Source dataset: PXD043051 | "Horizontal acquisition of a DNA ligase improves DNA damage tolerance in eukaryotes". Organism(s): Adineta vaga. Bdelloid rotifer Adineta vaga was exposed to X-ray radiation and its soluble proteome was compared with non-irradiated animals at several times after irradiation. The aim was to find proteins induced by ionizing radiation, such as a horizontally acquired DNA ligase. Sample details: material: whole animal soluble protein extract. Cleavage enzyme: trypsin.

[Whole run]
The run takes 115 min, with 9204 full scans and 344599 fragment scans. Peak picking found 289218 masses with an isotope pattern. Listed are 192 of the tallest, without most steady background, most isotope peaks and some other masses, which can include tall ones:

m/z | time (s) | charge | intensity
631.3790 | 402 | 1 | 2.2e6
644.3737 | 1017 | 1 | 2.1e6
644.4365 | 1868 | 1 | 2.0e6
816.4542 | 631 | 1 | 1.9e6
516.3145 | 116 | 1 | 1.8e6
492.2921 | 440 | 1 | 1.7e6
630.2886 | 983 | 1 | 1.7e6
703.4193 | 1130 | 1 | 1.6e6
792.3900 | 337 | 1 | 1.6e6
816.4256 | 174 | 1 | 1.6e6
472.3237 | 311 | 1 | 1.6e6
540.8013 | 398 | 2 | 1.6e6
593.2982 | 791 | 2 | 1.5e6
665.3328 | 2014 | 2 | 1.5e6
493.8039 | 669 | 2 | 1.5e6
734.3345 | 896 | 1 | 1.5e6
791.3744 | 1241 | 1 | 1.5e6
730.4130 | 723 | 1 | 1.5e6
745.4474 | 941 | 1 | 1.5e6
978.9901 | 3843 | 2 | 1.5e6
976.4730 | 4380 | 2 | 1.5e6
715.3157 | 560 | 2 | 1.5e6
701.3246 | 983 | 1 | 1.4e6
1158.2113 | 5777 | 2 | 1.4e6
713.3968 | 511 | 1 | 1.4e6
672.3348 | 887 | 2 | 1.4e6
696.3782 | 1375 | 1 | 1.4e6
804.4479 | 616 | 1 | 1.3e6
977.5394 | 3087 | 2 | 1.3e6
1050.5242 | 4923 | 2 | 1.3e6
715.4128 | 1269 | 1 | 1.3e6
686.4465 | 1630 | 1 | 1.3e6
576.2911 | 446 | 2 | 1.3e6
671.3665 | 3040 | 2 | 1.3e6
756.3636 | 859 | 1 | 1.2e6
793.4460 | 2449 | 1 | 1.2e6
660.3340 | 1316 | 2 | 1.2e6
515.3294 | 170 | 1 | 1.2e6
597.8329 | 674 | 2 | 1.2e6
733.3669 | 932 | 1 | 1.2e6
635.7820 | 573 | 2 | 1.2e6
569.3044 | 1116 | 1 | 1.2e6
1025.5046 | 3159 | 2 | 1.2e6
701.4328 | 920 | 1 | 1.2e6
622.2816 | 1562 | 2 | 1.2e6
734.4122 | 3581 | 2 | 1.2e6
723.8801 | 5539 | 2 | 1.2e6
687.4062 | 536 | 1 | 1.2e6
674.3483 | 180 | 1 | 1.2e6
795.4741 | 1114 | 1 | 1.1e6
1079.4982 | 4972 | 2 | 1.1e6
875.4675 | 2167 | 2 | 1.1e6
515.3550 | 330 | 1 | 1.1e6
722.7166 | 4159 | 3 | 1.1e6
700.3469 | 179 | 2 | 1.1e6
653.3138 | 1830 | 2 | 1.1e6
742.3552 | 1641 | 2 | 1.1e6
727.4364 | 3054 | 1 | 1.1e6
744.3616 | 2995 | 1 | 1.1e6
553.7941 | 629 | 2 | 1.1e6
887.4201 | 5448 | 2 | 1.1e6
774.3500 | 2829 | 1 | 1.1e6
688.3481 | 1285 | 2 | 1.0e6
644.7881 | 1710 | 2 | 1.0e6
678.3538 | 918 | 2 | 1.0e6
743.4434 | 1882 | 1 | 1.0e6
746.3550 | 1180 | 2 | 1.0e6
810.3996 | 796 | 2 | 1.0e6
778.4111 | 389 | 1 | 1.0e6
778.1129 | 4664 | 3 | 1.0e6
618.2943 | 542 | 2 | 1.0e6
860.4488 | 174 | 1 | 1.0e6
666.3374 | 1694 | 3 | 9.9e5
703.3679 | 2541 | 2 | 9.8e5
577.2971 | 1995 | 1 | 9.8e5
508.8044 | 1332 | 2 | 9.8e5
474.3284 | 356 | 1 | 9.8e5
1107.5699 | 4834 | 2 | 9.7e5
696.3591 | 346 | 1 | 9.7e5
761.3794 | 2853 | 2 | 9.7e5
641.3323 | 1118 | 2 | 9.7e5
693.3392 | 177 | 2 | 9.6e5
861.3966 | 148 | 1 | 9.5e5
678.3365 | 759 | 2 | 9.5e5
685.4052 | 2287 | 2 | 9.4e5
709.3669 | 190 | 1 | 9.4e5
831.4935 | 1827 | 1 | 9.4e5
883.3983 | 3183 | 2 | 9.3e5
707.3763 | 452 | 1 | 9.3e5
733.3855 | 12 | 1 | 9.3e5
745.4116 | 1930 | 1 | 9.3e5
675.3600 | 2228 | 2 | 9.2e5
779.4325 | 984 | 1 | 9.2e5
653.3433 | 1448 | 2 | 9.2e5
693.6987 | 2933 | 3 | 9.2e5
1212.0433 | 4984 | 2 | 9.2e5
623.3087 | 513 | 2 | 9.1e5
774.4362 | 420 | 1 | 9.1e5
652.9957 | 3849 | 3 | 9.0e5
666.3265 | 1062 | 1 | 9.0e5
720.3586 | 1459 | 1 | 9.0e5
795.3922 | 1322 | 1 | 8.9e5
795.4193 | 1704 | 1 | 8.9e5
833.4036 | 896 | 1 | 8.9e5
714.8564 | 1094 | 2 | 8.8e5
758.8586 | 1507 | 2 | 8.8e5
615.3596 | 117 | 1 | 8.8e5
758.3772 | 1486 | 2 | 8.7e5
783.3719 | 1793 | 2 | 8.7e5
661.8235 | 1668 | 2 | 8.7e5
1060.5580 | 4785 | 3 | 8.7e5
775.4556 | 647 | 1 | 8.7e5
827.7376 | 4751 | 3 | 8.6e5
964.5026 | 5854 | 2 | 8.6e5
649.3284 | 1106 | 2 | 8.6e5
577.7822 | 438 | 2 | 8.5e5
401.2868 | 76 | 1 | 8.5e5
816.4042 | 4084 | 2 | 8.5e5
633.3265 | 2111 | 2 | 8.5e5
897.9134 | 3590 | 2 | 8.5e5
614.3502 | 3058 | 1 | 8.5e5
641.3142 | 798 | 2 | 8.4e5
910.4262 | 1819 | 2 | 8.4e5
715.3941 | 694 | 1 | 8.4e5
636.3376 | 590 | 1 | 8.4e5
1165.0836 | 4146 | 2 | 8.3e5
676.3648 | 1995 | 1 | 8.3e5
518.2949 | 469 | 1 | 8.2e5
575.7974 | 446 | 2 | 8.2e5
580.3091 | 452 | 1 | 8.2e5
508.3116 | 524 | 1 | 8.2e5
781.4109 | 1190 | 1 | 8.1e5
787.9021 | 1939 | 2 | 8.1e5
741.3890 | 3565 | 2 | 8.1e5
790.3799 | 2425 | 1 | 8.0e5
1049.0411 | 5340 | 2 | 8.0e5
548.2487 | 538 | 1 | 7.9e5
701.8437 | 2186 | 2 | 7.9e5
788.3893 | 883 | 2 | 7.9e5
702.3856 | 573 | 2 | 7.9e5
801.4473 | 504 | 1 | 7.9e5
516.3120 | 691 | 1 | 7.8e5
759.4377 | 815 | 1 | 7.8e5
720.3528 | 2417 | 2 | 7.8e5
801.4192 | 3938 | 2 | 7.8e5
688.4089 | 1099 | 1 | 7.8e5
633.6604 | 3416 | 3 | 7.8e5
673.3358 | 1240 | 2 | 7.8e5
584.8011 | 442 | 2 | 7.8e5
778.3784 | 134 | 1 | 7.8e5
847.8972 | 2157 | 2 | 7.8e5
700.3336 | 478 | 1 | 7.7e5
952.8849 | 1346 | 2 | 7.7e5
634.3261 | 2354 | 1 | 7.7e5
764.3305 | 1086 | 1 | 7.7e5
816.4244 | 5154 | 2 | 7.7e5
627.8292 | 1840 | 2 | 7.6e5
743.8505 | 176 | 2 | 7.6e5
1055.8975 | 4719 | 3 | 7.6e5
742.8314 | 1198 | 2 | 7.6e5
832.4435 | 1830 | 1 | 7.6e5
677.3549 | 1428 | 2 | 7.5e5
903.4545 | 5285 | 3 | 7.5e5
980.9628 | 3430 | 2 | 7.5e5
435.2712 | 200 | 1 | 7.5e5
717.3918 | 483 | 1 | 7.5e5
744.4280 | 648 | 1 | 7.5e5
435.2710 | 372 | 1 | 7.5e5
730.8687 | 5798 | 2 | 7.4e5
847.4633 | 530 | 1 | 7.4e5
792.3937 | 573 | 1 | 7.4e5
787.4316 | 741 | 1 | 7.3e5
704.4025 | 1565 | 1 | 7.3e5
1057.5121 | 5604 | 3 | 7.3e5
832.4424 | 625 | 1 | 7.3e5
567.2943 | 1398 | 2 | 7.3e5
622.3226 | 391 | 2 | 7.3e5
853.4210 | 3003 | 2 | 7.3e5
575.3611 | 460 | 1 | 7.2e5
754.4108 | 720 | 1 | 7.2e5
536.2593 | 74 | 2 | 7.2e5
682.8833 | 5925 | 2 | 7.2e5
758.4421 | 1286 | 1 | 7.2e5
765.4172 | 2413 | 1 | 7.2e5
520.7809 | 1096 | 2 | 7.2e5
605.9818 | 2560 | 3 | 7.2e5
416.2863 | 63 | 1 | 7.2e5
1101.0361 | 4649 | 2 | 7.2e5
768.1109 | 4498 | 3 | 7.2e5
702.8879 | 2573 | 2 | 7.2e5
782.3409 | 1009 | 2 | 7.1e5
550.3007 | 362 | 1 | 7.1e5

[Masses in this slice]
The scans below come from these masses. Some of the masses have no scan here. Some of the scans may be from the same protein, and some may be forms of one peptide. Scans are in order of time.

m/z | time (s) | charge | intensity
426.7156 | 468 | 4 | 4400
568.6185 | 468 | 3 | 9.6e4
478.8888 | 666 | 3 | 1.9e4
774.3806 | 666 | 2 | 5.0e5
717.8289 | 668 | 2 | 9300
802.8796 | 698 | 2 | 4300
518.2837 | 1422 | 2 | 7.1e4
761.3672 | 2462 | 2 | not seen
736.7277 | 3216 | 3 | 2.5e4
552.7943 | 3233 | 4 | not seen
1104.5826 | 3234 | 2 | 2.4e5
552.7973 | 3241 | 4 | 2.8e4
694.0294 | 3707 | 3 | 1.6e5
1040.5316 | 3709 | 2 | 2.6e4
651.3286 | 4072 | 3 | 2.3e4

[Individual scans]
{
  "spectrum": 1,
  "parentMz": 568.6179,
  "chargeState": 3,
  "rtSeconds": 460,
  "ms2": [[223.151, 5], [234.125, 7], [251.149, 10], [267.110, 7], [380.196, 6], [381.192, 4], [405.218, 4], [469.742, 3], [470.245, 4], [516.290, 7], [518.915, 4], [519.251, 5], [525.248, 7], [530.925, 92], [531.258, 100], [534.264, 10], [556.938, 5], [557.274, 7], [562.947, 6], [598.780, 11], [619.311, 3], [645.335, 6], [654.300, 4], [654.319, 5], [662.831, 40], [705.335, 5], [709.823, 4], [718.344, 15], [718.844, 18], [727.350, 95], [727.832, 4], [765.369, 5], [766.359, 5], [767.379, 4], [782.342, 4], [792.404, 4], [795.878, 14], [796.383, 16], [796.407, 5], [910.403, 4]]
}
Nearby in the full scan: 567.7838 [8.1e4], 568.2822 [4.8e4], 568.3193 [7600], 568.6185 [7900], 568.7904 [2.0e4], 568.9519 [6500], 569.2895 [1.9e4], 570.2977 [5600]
Peptide call: IHEKEEEFETTRR
Confidence: very strong
From: Myosin heavy chain (EDS130_LOCUS11407, A0A814BX04, Adineta ricciae)
What each peak is: y6++ 405.22, y7++ 469.74, y8++ 534.26, y9++ 598.78, y10++ 662.83, y11++ 727.35, y12++ 795.88, y12+++ 530.93, b2 251.15, b3 380.20, b6 766.36, b12++ 765.37, y4-NH3 516.29, y5-NH3 645.34, y6-NH3 792.40, y8-H2O++ 525.25, y10-NH3++ 654.32, y11-H2O++ 718.34, y11-NH3++ 718.84, b5-H2O 619.31, a2 223.15, parent-NH3+++ 562.95, int(HE) 267.11, y12+++ 13C 531.26, y12++ 13C 796.38

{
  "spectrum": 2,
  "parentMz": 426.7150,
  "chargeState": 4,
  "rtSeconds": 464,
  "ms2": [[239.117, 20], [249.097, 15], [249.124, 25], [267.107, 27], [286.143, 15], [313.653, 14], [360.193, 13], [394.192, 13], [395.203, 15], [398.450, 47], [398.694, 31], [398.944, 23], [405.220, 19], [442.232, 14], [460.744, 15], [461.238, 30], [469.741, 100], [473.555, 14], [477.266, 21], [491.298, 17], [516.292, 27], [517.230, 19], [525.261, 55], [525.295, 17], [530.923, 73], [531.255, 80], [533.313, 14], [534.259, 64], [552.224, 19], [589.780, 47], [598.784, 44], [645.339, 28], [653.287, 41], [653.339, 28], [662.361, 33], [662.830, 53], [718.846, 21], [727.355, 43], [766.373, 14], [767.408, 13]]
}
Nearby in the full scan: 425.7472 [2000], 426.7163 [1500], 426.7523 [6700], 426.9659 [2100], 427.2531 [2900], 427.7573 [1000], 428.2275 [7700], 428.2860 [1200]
Same neutral mass as scan 1, at another charge and at about the same time. The peaks in common include scan 1's b6, y6++, y7++, y8++, y9++, y10++, y11++ and y12+++.
Peptide call: IHEKEEEFETTRR
Confidence: very strong
From: Myosin heavy chain (EDS130_LOCUS11407, A0A814BX04, Adineta ricciae)
What each peak is: y4 533.31, y5 662.36, y6++ 405.22, y7++ 469.74, y8++ 534.26, y9++ 598.78, y10++ 662.83, y11++ 727.36, y12+++ 530.92, b6 766.37, y4-NH3 516.29, y5-NH3 645.34, y8-H2O++ 525.26, y9-H2O++ 589.78, y11-NH3++ 718.85, int(HEK) 395.20, y12+++ 13C 531.26

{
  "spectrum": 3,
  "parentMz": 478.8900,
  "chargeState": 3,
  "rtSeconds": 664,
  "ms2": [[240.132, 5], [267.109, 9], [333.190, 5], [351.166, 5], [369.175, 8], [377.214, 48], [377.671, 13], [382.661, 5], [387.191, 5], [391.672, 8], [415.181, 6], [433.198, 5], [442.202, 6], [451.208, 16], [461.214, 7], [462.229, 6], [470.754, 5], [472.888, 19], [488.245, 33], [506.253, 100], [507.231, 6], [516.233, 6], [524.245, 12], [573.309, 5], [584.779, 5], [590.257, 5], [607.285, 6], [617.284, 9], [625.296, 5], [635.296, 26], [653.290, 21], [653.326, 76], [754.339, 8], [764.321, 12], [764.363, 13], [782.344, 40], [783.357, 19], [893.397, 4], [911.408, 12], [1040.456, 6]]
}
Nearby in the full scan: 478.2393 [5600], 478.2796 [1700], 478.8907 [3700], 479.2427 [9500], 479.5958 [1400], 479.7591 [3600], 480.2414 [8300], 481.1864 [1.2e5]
Peptide call: HEKEEEFETTR
Confidence: very strong
From: Myosin heavy chain (EDS130_LOCUS11407, A0A814BX04, Adineta ricciae)
What each peak is: y3 377.21, y4 506.25, y5 653.33, y7 911.41, y8 1040.46, y9++ 584.78, b2 267.11, b4 524.25, b5 653.29, b6++ 391.67, y4-H2O 488.25, y6-H2O 764.36, y7-H2O 893.40, b6-H2O 764.32, b6-H2O++ 382.66, a5 625.30, parent-H2O+++ 472.89, int(EKEE) 516.23

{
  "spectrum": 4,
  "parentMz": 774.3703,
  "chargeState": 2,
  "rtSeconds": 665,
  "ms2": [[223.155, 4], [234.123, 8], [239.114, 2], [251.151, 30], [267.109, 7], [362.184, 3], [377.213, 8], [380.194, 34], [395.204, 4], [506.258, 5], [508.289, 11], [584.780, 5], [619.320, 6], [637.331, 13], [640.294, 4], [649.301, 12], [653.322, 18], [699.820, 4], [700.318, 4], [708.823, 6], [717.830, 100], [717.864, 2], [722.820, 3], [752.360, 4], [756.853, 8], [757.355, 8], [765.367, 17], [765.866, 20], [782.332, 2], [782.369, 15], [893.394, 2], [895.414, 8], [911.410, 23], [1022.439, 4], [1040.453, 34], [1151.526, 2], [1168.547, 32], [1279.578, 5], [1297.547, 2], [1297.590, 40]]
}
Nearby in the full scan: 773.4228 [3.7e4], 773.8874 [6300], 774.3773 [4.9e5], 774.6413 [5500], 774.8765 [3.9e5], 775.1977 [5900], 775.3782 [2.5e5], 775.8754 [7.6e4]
Compared with scan 3, the neutral mass is about 113.08 Da heavier. The two peak together, so the shorter may have broken off the longer in the ion source. Shared peaks include scan 3's y3, y4, y5, y7, y8 and y9++. Shifted by that mass: that scan's b2 to 380.19 (b3 here), b4 to 637.33 (b5 here).
Peptide call: IHEKEEEFETTR
Confidence: very strong
From: Myosin heavy chain (EDS130_LOCUS11407, A0A814BX04, Adineta ricciae)
What each peak is: y3 377.21, y4 506.26, y5 653.32, y6 782.37, y7 911.41, y8 1040.45, y9 1168.55, y9++ 584.78, y10 1297.59, y10++ 649.30, y11++ 717.83, b2 251.15, b3 380.19, b4 508.29, b5 637.33, b7 895.41, y7-H2O 893.39, y8-H2O 1022.44, y9-NH3 1151.53, y10-H2O 1279.58, y10-H2O++ 640.29, y11-H2O++ 708.82, b3-H2O 362.18, b5-H2O 619.32, a2 223.16, parent-H2O++ 765.37, parent-NH3++ 765.87, int(HE-CO) 239.11, int(HE) 267.11, int(HEK) 395.20

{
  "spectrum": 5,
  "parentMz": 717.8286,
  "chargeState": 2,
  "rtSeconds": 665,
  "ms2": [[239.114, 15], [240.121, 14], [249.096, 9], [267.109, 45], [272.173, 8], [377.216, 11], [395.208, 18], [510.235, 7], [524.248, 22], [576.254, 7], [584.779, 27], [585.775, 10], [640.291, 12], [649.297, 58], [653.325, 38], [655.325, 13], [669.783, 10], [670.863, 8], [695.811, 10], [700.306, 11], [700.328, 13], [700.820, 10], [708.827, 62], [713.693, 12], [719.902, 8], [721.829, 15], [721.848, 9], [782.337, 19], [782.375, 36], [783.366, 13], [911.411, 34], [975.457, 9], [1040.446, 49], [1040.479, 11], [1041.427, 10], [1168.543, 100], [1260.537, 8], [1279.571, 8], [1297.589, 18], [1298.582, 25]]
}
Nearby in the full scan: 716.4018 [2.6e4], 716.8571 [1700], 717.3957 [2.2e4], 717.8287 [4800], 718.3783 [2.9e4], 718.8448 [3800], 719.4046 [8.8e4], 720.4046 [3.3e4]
The same neutral mass as scan 3, at another charge and at about the same time. Shared peaks include scan 3's b2, b4, y3, y5, y7, y8 and y9++.
Peptide call: HEKEEEFETTR
Confidence: very strong
From: Myosin heavy chain (EDS130_LOCUS11407, A0A814BX04, Adineta ricciae)
What each peak is: y3 377.22, y5 653.33, y6 782.38, y7 911.41, y8 1040.45, y9 1168.54, y9++ 584.78, y10 1297.59, y10++ 649.30, b2 267.11, b3 395.21, b4 524.25, b6 782.34, b10 1260.54, y9-NH3++ 576.25, y10-H2O 1279.57, y10-H2O++ 640.29, b2-H2O 249.10, b8-NH3 1041.43, a2 239.11, parent-H2O++ 708.83, y10 13C 1298.58

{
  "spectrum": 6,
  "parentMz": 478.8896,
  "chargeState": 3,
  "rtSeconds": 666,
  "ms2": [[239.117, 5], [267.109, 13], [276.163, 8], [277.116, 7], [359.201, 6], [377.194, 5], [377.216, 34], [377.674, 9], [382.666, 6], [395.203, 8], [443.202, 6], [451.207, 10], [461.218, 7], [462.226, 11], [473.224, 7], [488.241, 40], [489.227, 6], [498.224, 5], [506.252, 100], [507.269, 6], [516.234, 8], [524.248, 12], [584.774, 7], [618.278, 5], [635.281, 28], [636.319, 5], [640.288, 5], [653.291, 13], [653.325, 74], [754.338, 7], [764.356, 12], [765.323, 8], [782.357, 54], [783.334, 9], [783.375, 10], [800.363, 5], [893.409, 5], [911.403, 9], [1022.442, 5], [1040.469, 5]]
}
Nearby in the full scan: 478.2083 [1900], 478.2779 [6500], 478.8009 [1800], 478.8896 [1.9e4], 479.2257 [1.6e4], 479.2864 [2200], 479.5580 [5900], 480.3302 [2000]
The same precursor as scan 3 and at about the same time. The peaks in common include that scan's b4, b5, y3, y4, y5, y7, y8 and y9++.
Peptide call: HEKEEEFETTR
Confidence: very strong
From: Myosin heavy chain (EDS130_LOCUS11407, A0A814BX04, Adineta ricciae)
What each peak is: y2 276.16, y3 377.22, y4 506.25, y5 653.33, y6 782.36, y7 911.40, y8 1040.47, y9++ 584.77, b2 267.11, b3 395.20, b4 524.25, b5 653.29, y3-H2O 359.20, y4-H2O 488.24, y4-NH3 489.23, y6-H2O 764.36, y7-H2O 893.41, y8-H2O 1022.44, y10-H2O++ 640.29, b3-H2O 377.19, b5-H2O 635.28, b6-H2O++ 382.67, a2 239.12, int(EF) 277.12

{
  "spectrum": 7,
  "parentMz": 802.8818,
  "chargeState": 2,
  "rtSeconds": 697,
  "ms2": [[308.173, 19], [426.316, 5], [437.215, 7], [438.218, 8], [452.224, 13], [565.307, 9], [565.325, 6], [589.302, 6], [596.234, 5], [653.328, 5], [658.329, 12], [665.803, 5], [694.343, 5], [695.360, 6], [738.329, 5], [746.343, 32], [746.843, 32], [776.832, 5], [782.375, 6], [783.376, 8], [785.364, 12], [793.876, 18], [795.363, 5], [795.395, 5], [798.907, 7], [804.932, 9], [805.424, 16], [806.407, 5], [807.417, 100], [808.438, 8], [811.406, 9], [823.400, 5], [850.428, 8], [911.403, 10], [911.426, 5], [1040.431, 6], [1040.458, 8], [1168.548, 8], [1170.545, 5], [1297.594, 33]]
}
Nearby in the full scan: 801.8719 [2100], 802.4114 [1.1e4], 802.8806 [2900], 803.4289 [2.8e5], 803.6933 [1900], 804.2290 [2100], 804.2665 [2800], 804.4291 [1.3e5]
Relative to scan 4, this peptide measures about 57.02 Da heavier. Recurring here: scan 4's y5, y6, y7, y8, y9 and y10. Shifted by that mass, divided by the ion's charge: that scan's b2 to 308.17, b3 to 437.22, b4 to 565.31, b5 to 694.34, y11++ to 746.34.
Peptide call: IH(+57.02)EKEEEFETTR
Confidence: moderate
From: Myosin heavy chain (EDS130_LOCUS11407, A0A814BX04, Adineta ricciae), if the peptide is right
What each peak is: y5 653.33, y6 782.38, y7 911.40, y8 1040.46, y9 1168.55, y10 1297.59, y11++ 746.34, b2 308.17, b3 437.22, b4 565.31, b5 694.34, b6 823.40, parent-H2O++ 793.88, int(H(+57.02)EK) 452.22, y11++ 13C 746.84

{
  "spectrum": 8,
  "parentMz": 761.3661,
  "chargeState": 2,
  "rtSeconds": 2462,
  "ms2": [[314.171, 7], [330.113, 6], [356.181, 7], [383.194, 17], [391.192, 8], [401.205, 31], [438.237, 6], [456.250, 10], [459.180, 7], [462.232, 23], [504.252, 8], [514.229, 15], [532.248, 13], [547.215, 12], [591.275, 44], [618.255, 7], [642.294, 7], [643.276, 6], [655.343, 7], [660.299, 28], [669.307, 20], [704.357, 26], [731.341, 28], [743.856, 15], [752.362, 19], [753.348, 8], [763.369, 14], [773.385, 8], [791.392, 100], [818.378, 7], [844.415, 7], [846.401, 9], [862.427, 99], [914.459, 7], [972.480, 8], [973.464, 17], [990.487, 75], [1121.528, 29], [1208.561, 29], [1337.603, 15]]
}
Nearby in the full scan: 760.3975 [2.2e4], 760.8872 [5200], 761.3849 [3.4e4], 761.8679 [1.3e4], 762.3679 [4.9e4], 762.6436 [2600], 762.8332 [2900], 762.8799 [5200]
Peptide call: ALESMQASLEAESR
Confidence: weak
Lower-ranked matches: AIESMQASLEAESR, weak
From: Myosin heavy chain (EDS130_LOCUS11407, A0A814BX04, Adineta ricciae)
What each peak is under the best match: y3 391.19, y4 462.23, y5 591.28, y6 704.36, y7 791.39, y8 862.43, y9 990.49, y10 1121.53, y11 1208.56, y12 1337.60, y12++ 669.31, b3 314.17, b4 401.21, b5 532.25, b6 660.30, b7 731.34, b8 818.38, y7-H2O 773.39, y8-H2O 844.42, y9-H2O 972.48, y9-NH3 973.46, b4-H2O 383.19, b5-H2O 514.23, b6-H2O 642.29, b6-NH3 643.28, a5 504.25, parent-H2O++ 752.36

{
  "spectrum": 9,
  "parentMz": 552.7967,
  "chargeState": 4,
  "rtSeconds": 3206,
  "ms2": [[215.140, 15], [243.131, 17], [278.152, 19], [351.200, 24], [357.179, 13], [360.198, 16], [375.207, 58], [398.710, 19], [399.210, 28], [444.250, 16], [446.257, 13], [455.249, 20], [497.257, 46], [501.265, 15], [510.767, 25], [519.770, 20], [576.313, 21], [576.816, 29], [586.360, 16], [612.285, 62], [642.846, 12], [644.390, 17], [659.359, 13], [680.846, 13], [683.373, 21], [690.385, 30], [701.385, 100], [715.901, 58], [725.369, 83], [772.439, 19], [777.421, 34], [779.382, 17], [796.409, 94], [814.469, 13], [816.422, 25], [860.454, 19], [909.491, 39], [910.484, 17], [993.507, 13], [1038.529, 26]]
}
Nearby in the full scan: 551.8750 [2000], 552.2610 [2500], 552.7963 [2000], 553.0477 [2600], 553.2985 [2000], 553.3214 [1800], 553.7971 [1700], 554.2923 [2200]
Peptide call: KKLESDINELEIALDHANR
Confidence: very strong
From: Myosin heavy chain (EDS130_LOCUS11407, A0A814BX04, Adineta ricciae)
What each peak is: y3 360.20, y4 497.26, y5 612.29, y6 725.37, y7 796.41, y7++ 398.71, y8 909.49, y8++ 455.25, y9 1038.53, y9++ 519.77, y10++ 576.31, b5 586.36, b6 701.39, b6++ 351.20, b7 814.47, y7-NH3 779.38, y9-H2O++ 510.77, b6-H2O 683.37, b10-H2O++ 576.82, int(INE) 357.18

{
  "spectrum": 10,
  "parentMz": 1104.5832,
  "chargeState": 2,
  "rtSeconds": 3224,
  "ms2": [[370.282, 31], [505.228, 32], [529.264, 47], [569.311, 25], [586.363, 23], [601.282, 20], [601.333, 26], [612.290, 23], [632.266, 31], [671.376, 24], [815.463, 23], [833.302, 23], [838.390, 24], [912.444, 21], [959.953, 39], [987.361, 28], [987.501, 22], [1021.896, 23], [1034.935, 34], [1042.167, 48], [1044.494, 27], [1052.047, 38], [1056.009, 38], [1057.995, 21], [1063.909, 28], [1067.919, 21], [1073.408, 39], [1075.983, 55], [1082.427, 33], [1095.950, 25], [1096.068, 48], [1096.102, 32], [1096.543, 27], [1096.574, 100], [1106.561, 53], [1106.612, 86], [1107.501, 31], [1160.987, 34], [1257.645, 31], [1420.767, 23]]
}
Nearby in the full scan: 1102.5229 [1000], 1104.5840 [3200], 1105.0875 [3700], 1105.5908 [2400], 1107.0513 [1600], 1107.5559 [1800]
Peptide call: KKLESDINELEIALDHANR
Confidence: weak
Lower-ranked matches: NLQGVKQVAYSTYTDVKHR selected as M+1, very weak
From: Myosin heavy chain (EDS130_LOCUS11407, A0A814BX04, Adineta ricciae), if the peptide is right
What each peak is under the best match: y5 612.29, b3 370.28, b5 586.36, parent-NH3++ 1096.07, parent-NH3++ 13C 1096.57

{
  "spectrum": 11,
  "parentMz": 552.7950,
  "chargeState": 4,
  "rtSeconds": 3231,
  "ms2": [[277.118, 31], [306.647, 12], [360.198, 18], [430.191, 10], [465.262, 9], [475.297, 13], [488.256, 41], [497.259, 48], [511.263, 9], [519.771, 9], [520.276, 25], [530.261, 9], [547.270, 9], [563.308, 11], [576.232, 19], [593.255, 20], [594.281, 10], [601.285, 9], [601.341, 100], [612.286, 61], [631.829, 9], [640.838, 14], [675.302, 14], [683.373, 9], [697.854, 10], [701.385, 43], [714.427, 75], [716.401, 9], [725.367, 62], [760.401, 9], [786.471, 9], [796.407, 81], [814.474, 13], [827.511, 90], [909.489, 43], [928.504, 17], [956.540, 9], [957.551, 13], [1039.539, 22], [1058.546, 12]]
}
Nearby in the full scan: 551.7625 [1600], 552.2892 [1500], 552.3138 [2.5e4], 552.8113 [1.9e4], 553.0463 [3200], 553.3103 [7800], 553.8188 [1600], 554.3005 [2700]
The same precursor as scan 9 and at about the same time. The peaks in common include that scan's b7, y3, y4, y5, y6, y7, y8 and y9++.
Peptide call: KKLESDINELEIALDHANR
Confidence: very strong
From: Myosin heavy chain (EDS130_LOCUS11407, A0A814BX04, Adineta ricciae)
What each peak is: y3 360.20, y4 497.26, y5 612.29, y5++ 306.65, y6 725.37, y7 796.41, y8 909.49, y9++ 519.77, y11++ 640.84, y12++ 697.85, b6 701.39, b7 814.47, b8 928.50, y5-H2O 594.28, y9-NH3++ 511.26, y11-H2O++ 631.83, b6-H2O 683.37, b9-H2O 1039.54, b9-H2O++ 520.28, a7 786.47, int(SDIN) 430.19

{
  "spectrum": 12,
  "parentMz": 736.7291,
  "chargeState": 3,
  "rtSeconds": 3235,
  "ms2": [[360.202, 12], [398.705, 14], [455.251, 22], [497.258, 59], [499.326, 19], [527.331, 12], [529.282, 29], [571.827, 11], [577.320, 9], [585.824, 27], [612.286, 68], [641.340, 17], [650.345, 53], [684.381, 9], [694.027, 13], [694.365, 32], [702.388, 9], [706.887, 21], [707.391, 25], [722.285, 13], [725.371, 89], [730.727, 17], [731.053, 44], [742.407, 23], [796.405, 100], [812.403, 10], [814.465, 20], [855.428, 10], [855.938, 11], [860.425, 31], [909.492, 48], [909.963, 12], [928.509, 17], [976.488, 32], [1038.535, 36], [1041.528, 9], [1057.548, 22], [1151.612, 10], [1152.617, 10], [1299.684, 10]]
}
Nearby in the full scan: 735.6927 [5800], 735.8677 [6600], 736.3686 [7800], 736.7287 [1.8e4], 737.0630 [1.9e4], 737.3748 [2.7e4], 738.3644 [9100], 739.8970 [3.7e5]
Same neutral mass as scan 9, in a different charge state and at about the same time. The peaks in common include scan 9's y4, y5, y6, y7, y7++, y8, y8++ and y9.
Peptide call: KKLESDINELEIALDHANR
Confidence: very strong
From: Myosin heavy chain (EDS130_LOCUS11407, A0A814BX04, Adineta ricciae)
What each peak is: y3 360.20, y4 497.26, y5 612.29, y6 725.37, y7 796.41, y7++ 398.71, y8 909.49, y8++ 455.25, y9 1038.54, y10 1151.61, y15++ 855.43, y17++ 976.49, y18+++ 694.03, b4 499.33, b7 814.47, b8 928.51, b9 1057.55, b9++ 529.28, b10++ 585.82, b11 1299.68, b11++ 650.35, b12++ 706.89, b13++ 742.41, b10-H2O 1152.62, b11-H2O++ 641.34, parent-H2O+++ 730.73, parent-NH3+++ 731.05, b12++ 13C 707.39

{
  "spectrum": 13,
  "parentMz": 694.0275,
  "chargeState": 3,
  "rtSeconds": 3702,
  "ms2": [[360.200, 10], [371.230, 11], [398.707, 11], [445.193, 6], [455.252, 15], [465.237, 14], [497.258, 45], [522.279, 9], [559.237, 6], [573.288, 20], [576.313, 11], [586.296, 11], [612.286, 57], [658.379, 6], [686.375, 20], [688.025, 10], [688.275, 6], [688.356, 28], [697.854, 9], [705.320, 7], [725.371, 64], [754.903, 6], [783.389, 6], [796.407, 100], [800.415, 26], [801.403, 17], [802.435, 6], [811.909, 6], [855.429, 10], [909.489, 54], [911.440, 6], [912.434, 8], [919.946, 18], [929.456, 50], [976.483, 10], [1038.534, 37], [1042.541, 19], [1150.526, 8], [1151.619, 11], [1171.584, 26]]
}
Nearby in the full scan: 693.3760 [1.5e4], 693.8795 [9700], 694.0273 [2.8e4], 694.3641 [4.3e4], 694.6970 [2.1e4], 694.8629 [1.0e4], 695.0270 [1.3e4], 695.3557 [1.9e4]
Relative to scan 11, the neutral mass is about 128.09 Da lighter. Recurring here: scan 11's y3, y4, y5, y6, y7, y8 and y12++. Moved by the same mass: scan 11's b6 to 573.29 (b5 here), b7 to 686.38 (b6 here), b8 to 800.42 (b7 here).
Peptide call: KLESDINELEIALDHANR
Confidence: very strong
From: Myosin heavy chain (EDS130_LOCUS11407, A0A814BX04, Adineta ricciae)
What each peak is: y3 360.20, y4 497.26, y5 612.29, y6 725.37, y7 796.41, y7++ 398.71, y8 909.49, y8++ 455.25, y9 1038.53, y10 1151.62, y10++ 576.31, y12++ 697.85, y14++ 811.91, y15++ 855.43, y16++ 919.95, y17++ 976.48, b3 371.23, b5 573.29, b6 686.38, b7 800.42, b8 929.46, b8++ 465.24, b9 1042.54, b10 1171.58, b10++ 586.30, b7-NH3 783.39, b8-H2O 911.44, b8-NH3 912.43, a6 658.38, parent-H2O+++ 688.03, parent-NH3+++ 688.36, int(LESD) 445.19

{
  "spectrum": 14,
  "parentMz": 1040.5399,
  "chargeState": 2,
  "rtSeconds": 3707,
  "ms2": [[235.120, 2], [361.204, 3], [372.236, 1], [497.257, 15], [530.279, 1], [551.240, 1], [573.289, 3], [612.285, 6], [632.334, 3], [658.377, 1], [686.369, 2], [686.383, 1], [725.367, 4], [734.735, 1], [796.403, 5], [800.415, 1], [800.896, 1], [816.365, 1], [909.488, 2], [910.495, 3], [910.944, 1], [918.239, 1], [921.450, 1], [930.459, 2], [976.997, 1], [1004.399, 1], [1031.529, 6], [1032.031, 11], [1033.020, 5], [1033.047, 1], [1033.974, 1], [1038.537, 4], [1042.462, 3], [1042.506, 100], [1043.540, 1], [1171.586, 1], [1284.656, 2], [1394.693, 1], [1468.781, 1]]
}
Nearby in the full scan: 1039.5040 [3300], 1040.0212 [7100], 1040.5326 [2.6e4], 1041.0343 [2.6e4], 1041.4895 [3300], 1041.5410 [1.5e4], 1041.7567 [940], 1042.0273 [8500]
The same neutral mass as scan 13, at another charge and at about the same time. Shared peaks include that scan's b7, b10, y4, y5, y6, y7, y8 and y9.
Peptide call: KLESDINELEIALDHANR
Confidence: very strong
From: Myosin heavy chain (EDS130_LOCUS11407, A0A814BX04, Adineta ricciae)
What each peak is: y4 497.26, y5 612.29, y6 725.37, y7 796.40, y8 909.49, y9 1038.54, y12 1394.69, b5 573.29, b6 686.37, b7 800.42, b10 1171.59, b11 1284.66, b13 1468.78, y16-H2O++ 910.94, a6 658.38, parent-H2O++ 1031.53, parent-NH3++ 1032.03

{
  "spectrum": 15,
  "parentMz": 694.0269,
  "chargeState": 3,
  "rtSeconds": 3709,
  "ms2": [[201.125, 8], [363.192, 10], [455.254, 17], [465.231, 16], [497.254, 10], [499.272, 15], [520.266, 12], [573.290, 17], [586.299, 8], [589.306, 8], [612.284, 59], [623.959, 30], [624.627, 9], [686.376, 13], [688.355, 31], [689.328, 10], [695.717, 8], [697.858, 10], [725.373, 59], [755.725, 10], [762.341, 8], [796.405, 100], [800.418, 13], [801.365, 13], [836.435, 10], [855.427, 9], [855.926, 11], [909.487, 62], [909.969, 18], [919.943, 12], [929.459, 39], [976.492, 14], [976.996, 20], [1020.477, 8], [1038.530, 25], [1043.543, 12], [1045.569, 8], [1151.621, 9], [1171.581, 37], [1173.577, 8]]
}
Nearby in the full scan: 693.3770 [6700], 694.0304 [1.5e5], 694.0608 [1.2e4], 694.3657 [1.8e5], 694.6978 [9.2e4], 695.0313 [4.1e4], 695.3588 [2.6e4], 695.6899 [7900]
Same precursor as scan 13 and at about the same time. The peaks in common include that scan's y8, y8++, y9, y10, y12++, y15++, y16++ and y17++.
Peptide call: KLESDINELEIALDHANR
Confidence: very strong
From: Myosin heavy chain (EDS130_LOCUS11407, A0A814BX04, Adineta ricciae)
What each peak is: y4 497.25, y5 612.28, y6 725.37, y6++ 363.19, y7 796.41, y8 909.49, y8++ 455.25, y9 1038.53, y10 1151.62, y12++ 697.86, y15++ 855.43, y16++ 919.94, y17++ 976.49, b5 573.29, b6 686.38, b7 800.42, b8 929.46, b8++ 465.23, b10 1171.58, b10++ 586.30, y12-NH3++ 689.33, parent-NH3+++ 688.36, y15++ 13C 855.93, y17++ 13C 977.00

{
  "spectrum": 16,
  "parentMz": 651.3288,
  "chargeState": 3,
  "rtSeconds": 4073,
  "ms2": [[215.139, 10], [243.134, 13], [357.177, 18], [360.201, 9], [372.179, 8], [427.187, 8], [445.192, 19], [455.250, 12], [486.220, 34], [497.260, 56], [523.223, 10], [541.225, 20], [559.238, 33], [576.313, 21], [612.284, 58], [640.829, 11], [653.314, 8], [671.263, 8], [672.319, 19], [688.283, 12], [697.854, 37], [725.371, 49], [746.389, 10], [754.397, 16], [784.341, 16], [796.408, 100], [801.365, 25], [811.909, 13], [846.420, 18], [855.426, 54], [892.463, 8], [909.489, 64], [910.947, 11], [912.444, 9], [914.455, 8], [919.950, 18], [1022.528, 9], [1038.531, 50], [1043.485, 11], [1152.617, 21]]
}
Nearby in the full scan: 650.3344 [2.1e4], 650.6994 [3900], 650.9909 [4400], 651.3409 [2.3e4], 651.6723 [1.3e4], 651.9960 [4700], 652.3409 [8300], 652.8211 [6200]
Relative to scan 15, this peptide measures about 128.09 Da lighter. Recurring here: that scan's y6, y7, y8, y8++, y9, y12++, y15++ and y16++. Moved by the same mass: that scan's b5 to 445.19 (b4 here), b7 to 672.32 (b6 here), b8 to 801.37 (b7 here), b10 to 1043.49 (b9 here).
Peptide call: LESDINELEIALDHANR
Confidence: very strong
From: Myosin heavy chain (EDS130_LOCUS11407, A0A814BX04, Adineta ricciae)
What each peak is: y3 360.20, y4 497.26, y5 612.28, y6 725.37, y7 796.41, y8 909.49, y8++ 455.25, y9 1038.53, y10++ 576.31, y11++ 640.83, y12++ 697.85, y13++ 754.40, y14++ 811.91, y15++ 855.43, y16++ 919.95, b2 243.13, b4 445.19, b6 672.32, b7 801.37, b8 914.46, b9 1043.49, y8-NH3 892.46, y15-H2O++ 846.42, y16-H2O++ 910.95, b4-H2O 427.19, b7-NH3 784.34, a2 215.14, int(INE) 357.18, int(ELE) 372.18, int(NELE) 486.22

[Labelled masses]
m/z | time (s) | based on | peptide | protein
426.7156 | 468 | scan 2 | IHEKEEEFETTRR | Myosin heavy chain (A0A814BX04)
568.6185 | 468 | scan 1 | IHEKEEEFETTRR | Myosin heavy chain (A0A814BX04)
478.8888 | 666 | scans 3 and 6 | HEKEEEFETTR | Myosin heavy chain (A0A814BX04)
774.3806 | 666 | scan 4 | IHEKEEEFETTR | Myosin heavy chain (A0A814BX04)
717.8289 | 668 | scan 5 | HEKEEEFETTR | Myosin heavy chain (A0A814BX04)
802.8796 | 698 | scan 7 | IH(+57.02)EKEEEFETTR (uncertain) | Myosin heavy chain (A0A814BX04), if the peptide is right
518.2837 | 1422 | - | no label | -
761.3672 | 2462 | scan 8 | ALESMQASLEAESR (I or L uncertain) | Myosin heavy chain (A0A814BX04)
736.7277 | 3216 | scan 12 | KKLESDINELEIALDHANR | Myosin heavy chain (A0A814BX04)
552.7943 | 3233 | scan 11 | KKLESDINELEIALDHANR | Myosin heavy chain (A0A814BX04)
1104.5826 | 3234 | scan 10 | KKLESDINELEIALDHANR (uncertain) | Myosin heavy chain (A0A814BX04), if the peptide is right
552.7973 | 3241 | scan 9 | KKLESDINELEIALDHANR | Myosin heavy chain (A0A814BX04)
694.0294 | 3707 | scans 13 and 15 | KLESDINELEIALDHANR | Myosin heavy chain (A0A814BX04)
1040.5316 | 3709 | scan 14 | KLESDINELEIALDHANR | Myosin heavy chain (A0A814BX04)
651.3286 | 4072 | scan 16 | LESDINELEIALDHANR | Myosin heavy chain (A0A814BX04)

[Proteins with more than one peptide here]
- Scans 1, 2, 3, 4, 5, 6, 8, 9, 11, 12, 13, 14, 15 and 16: 7 peptides of Myosin heavy chain (EDS130_LOCUS11407, A0A814BX04, Adineta ricciae). These scans cover residues 1577-1589, 1594-1607 and 1617-1635 of its 1960 residues. Scans 7 and 10 may belong here too.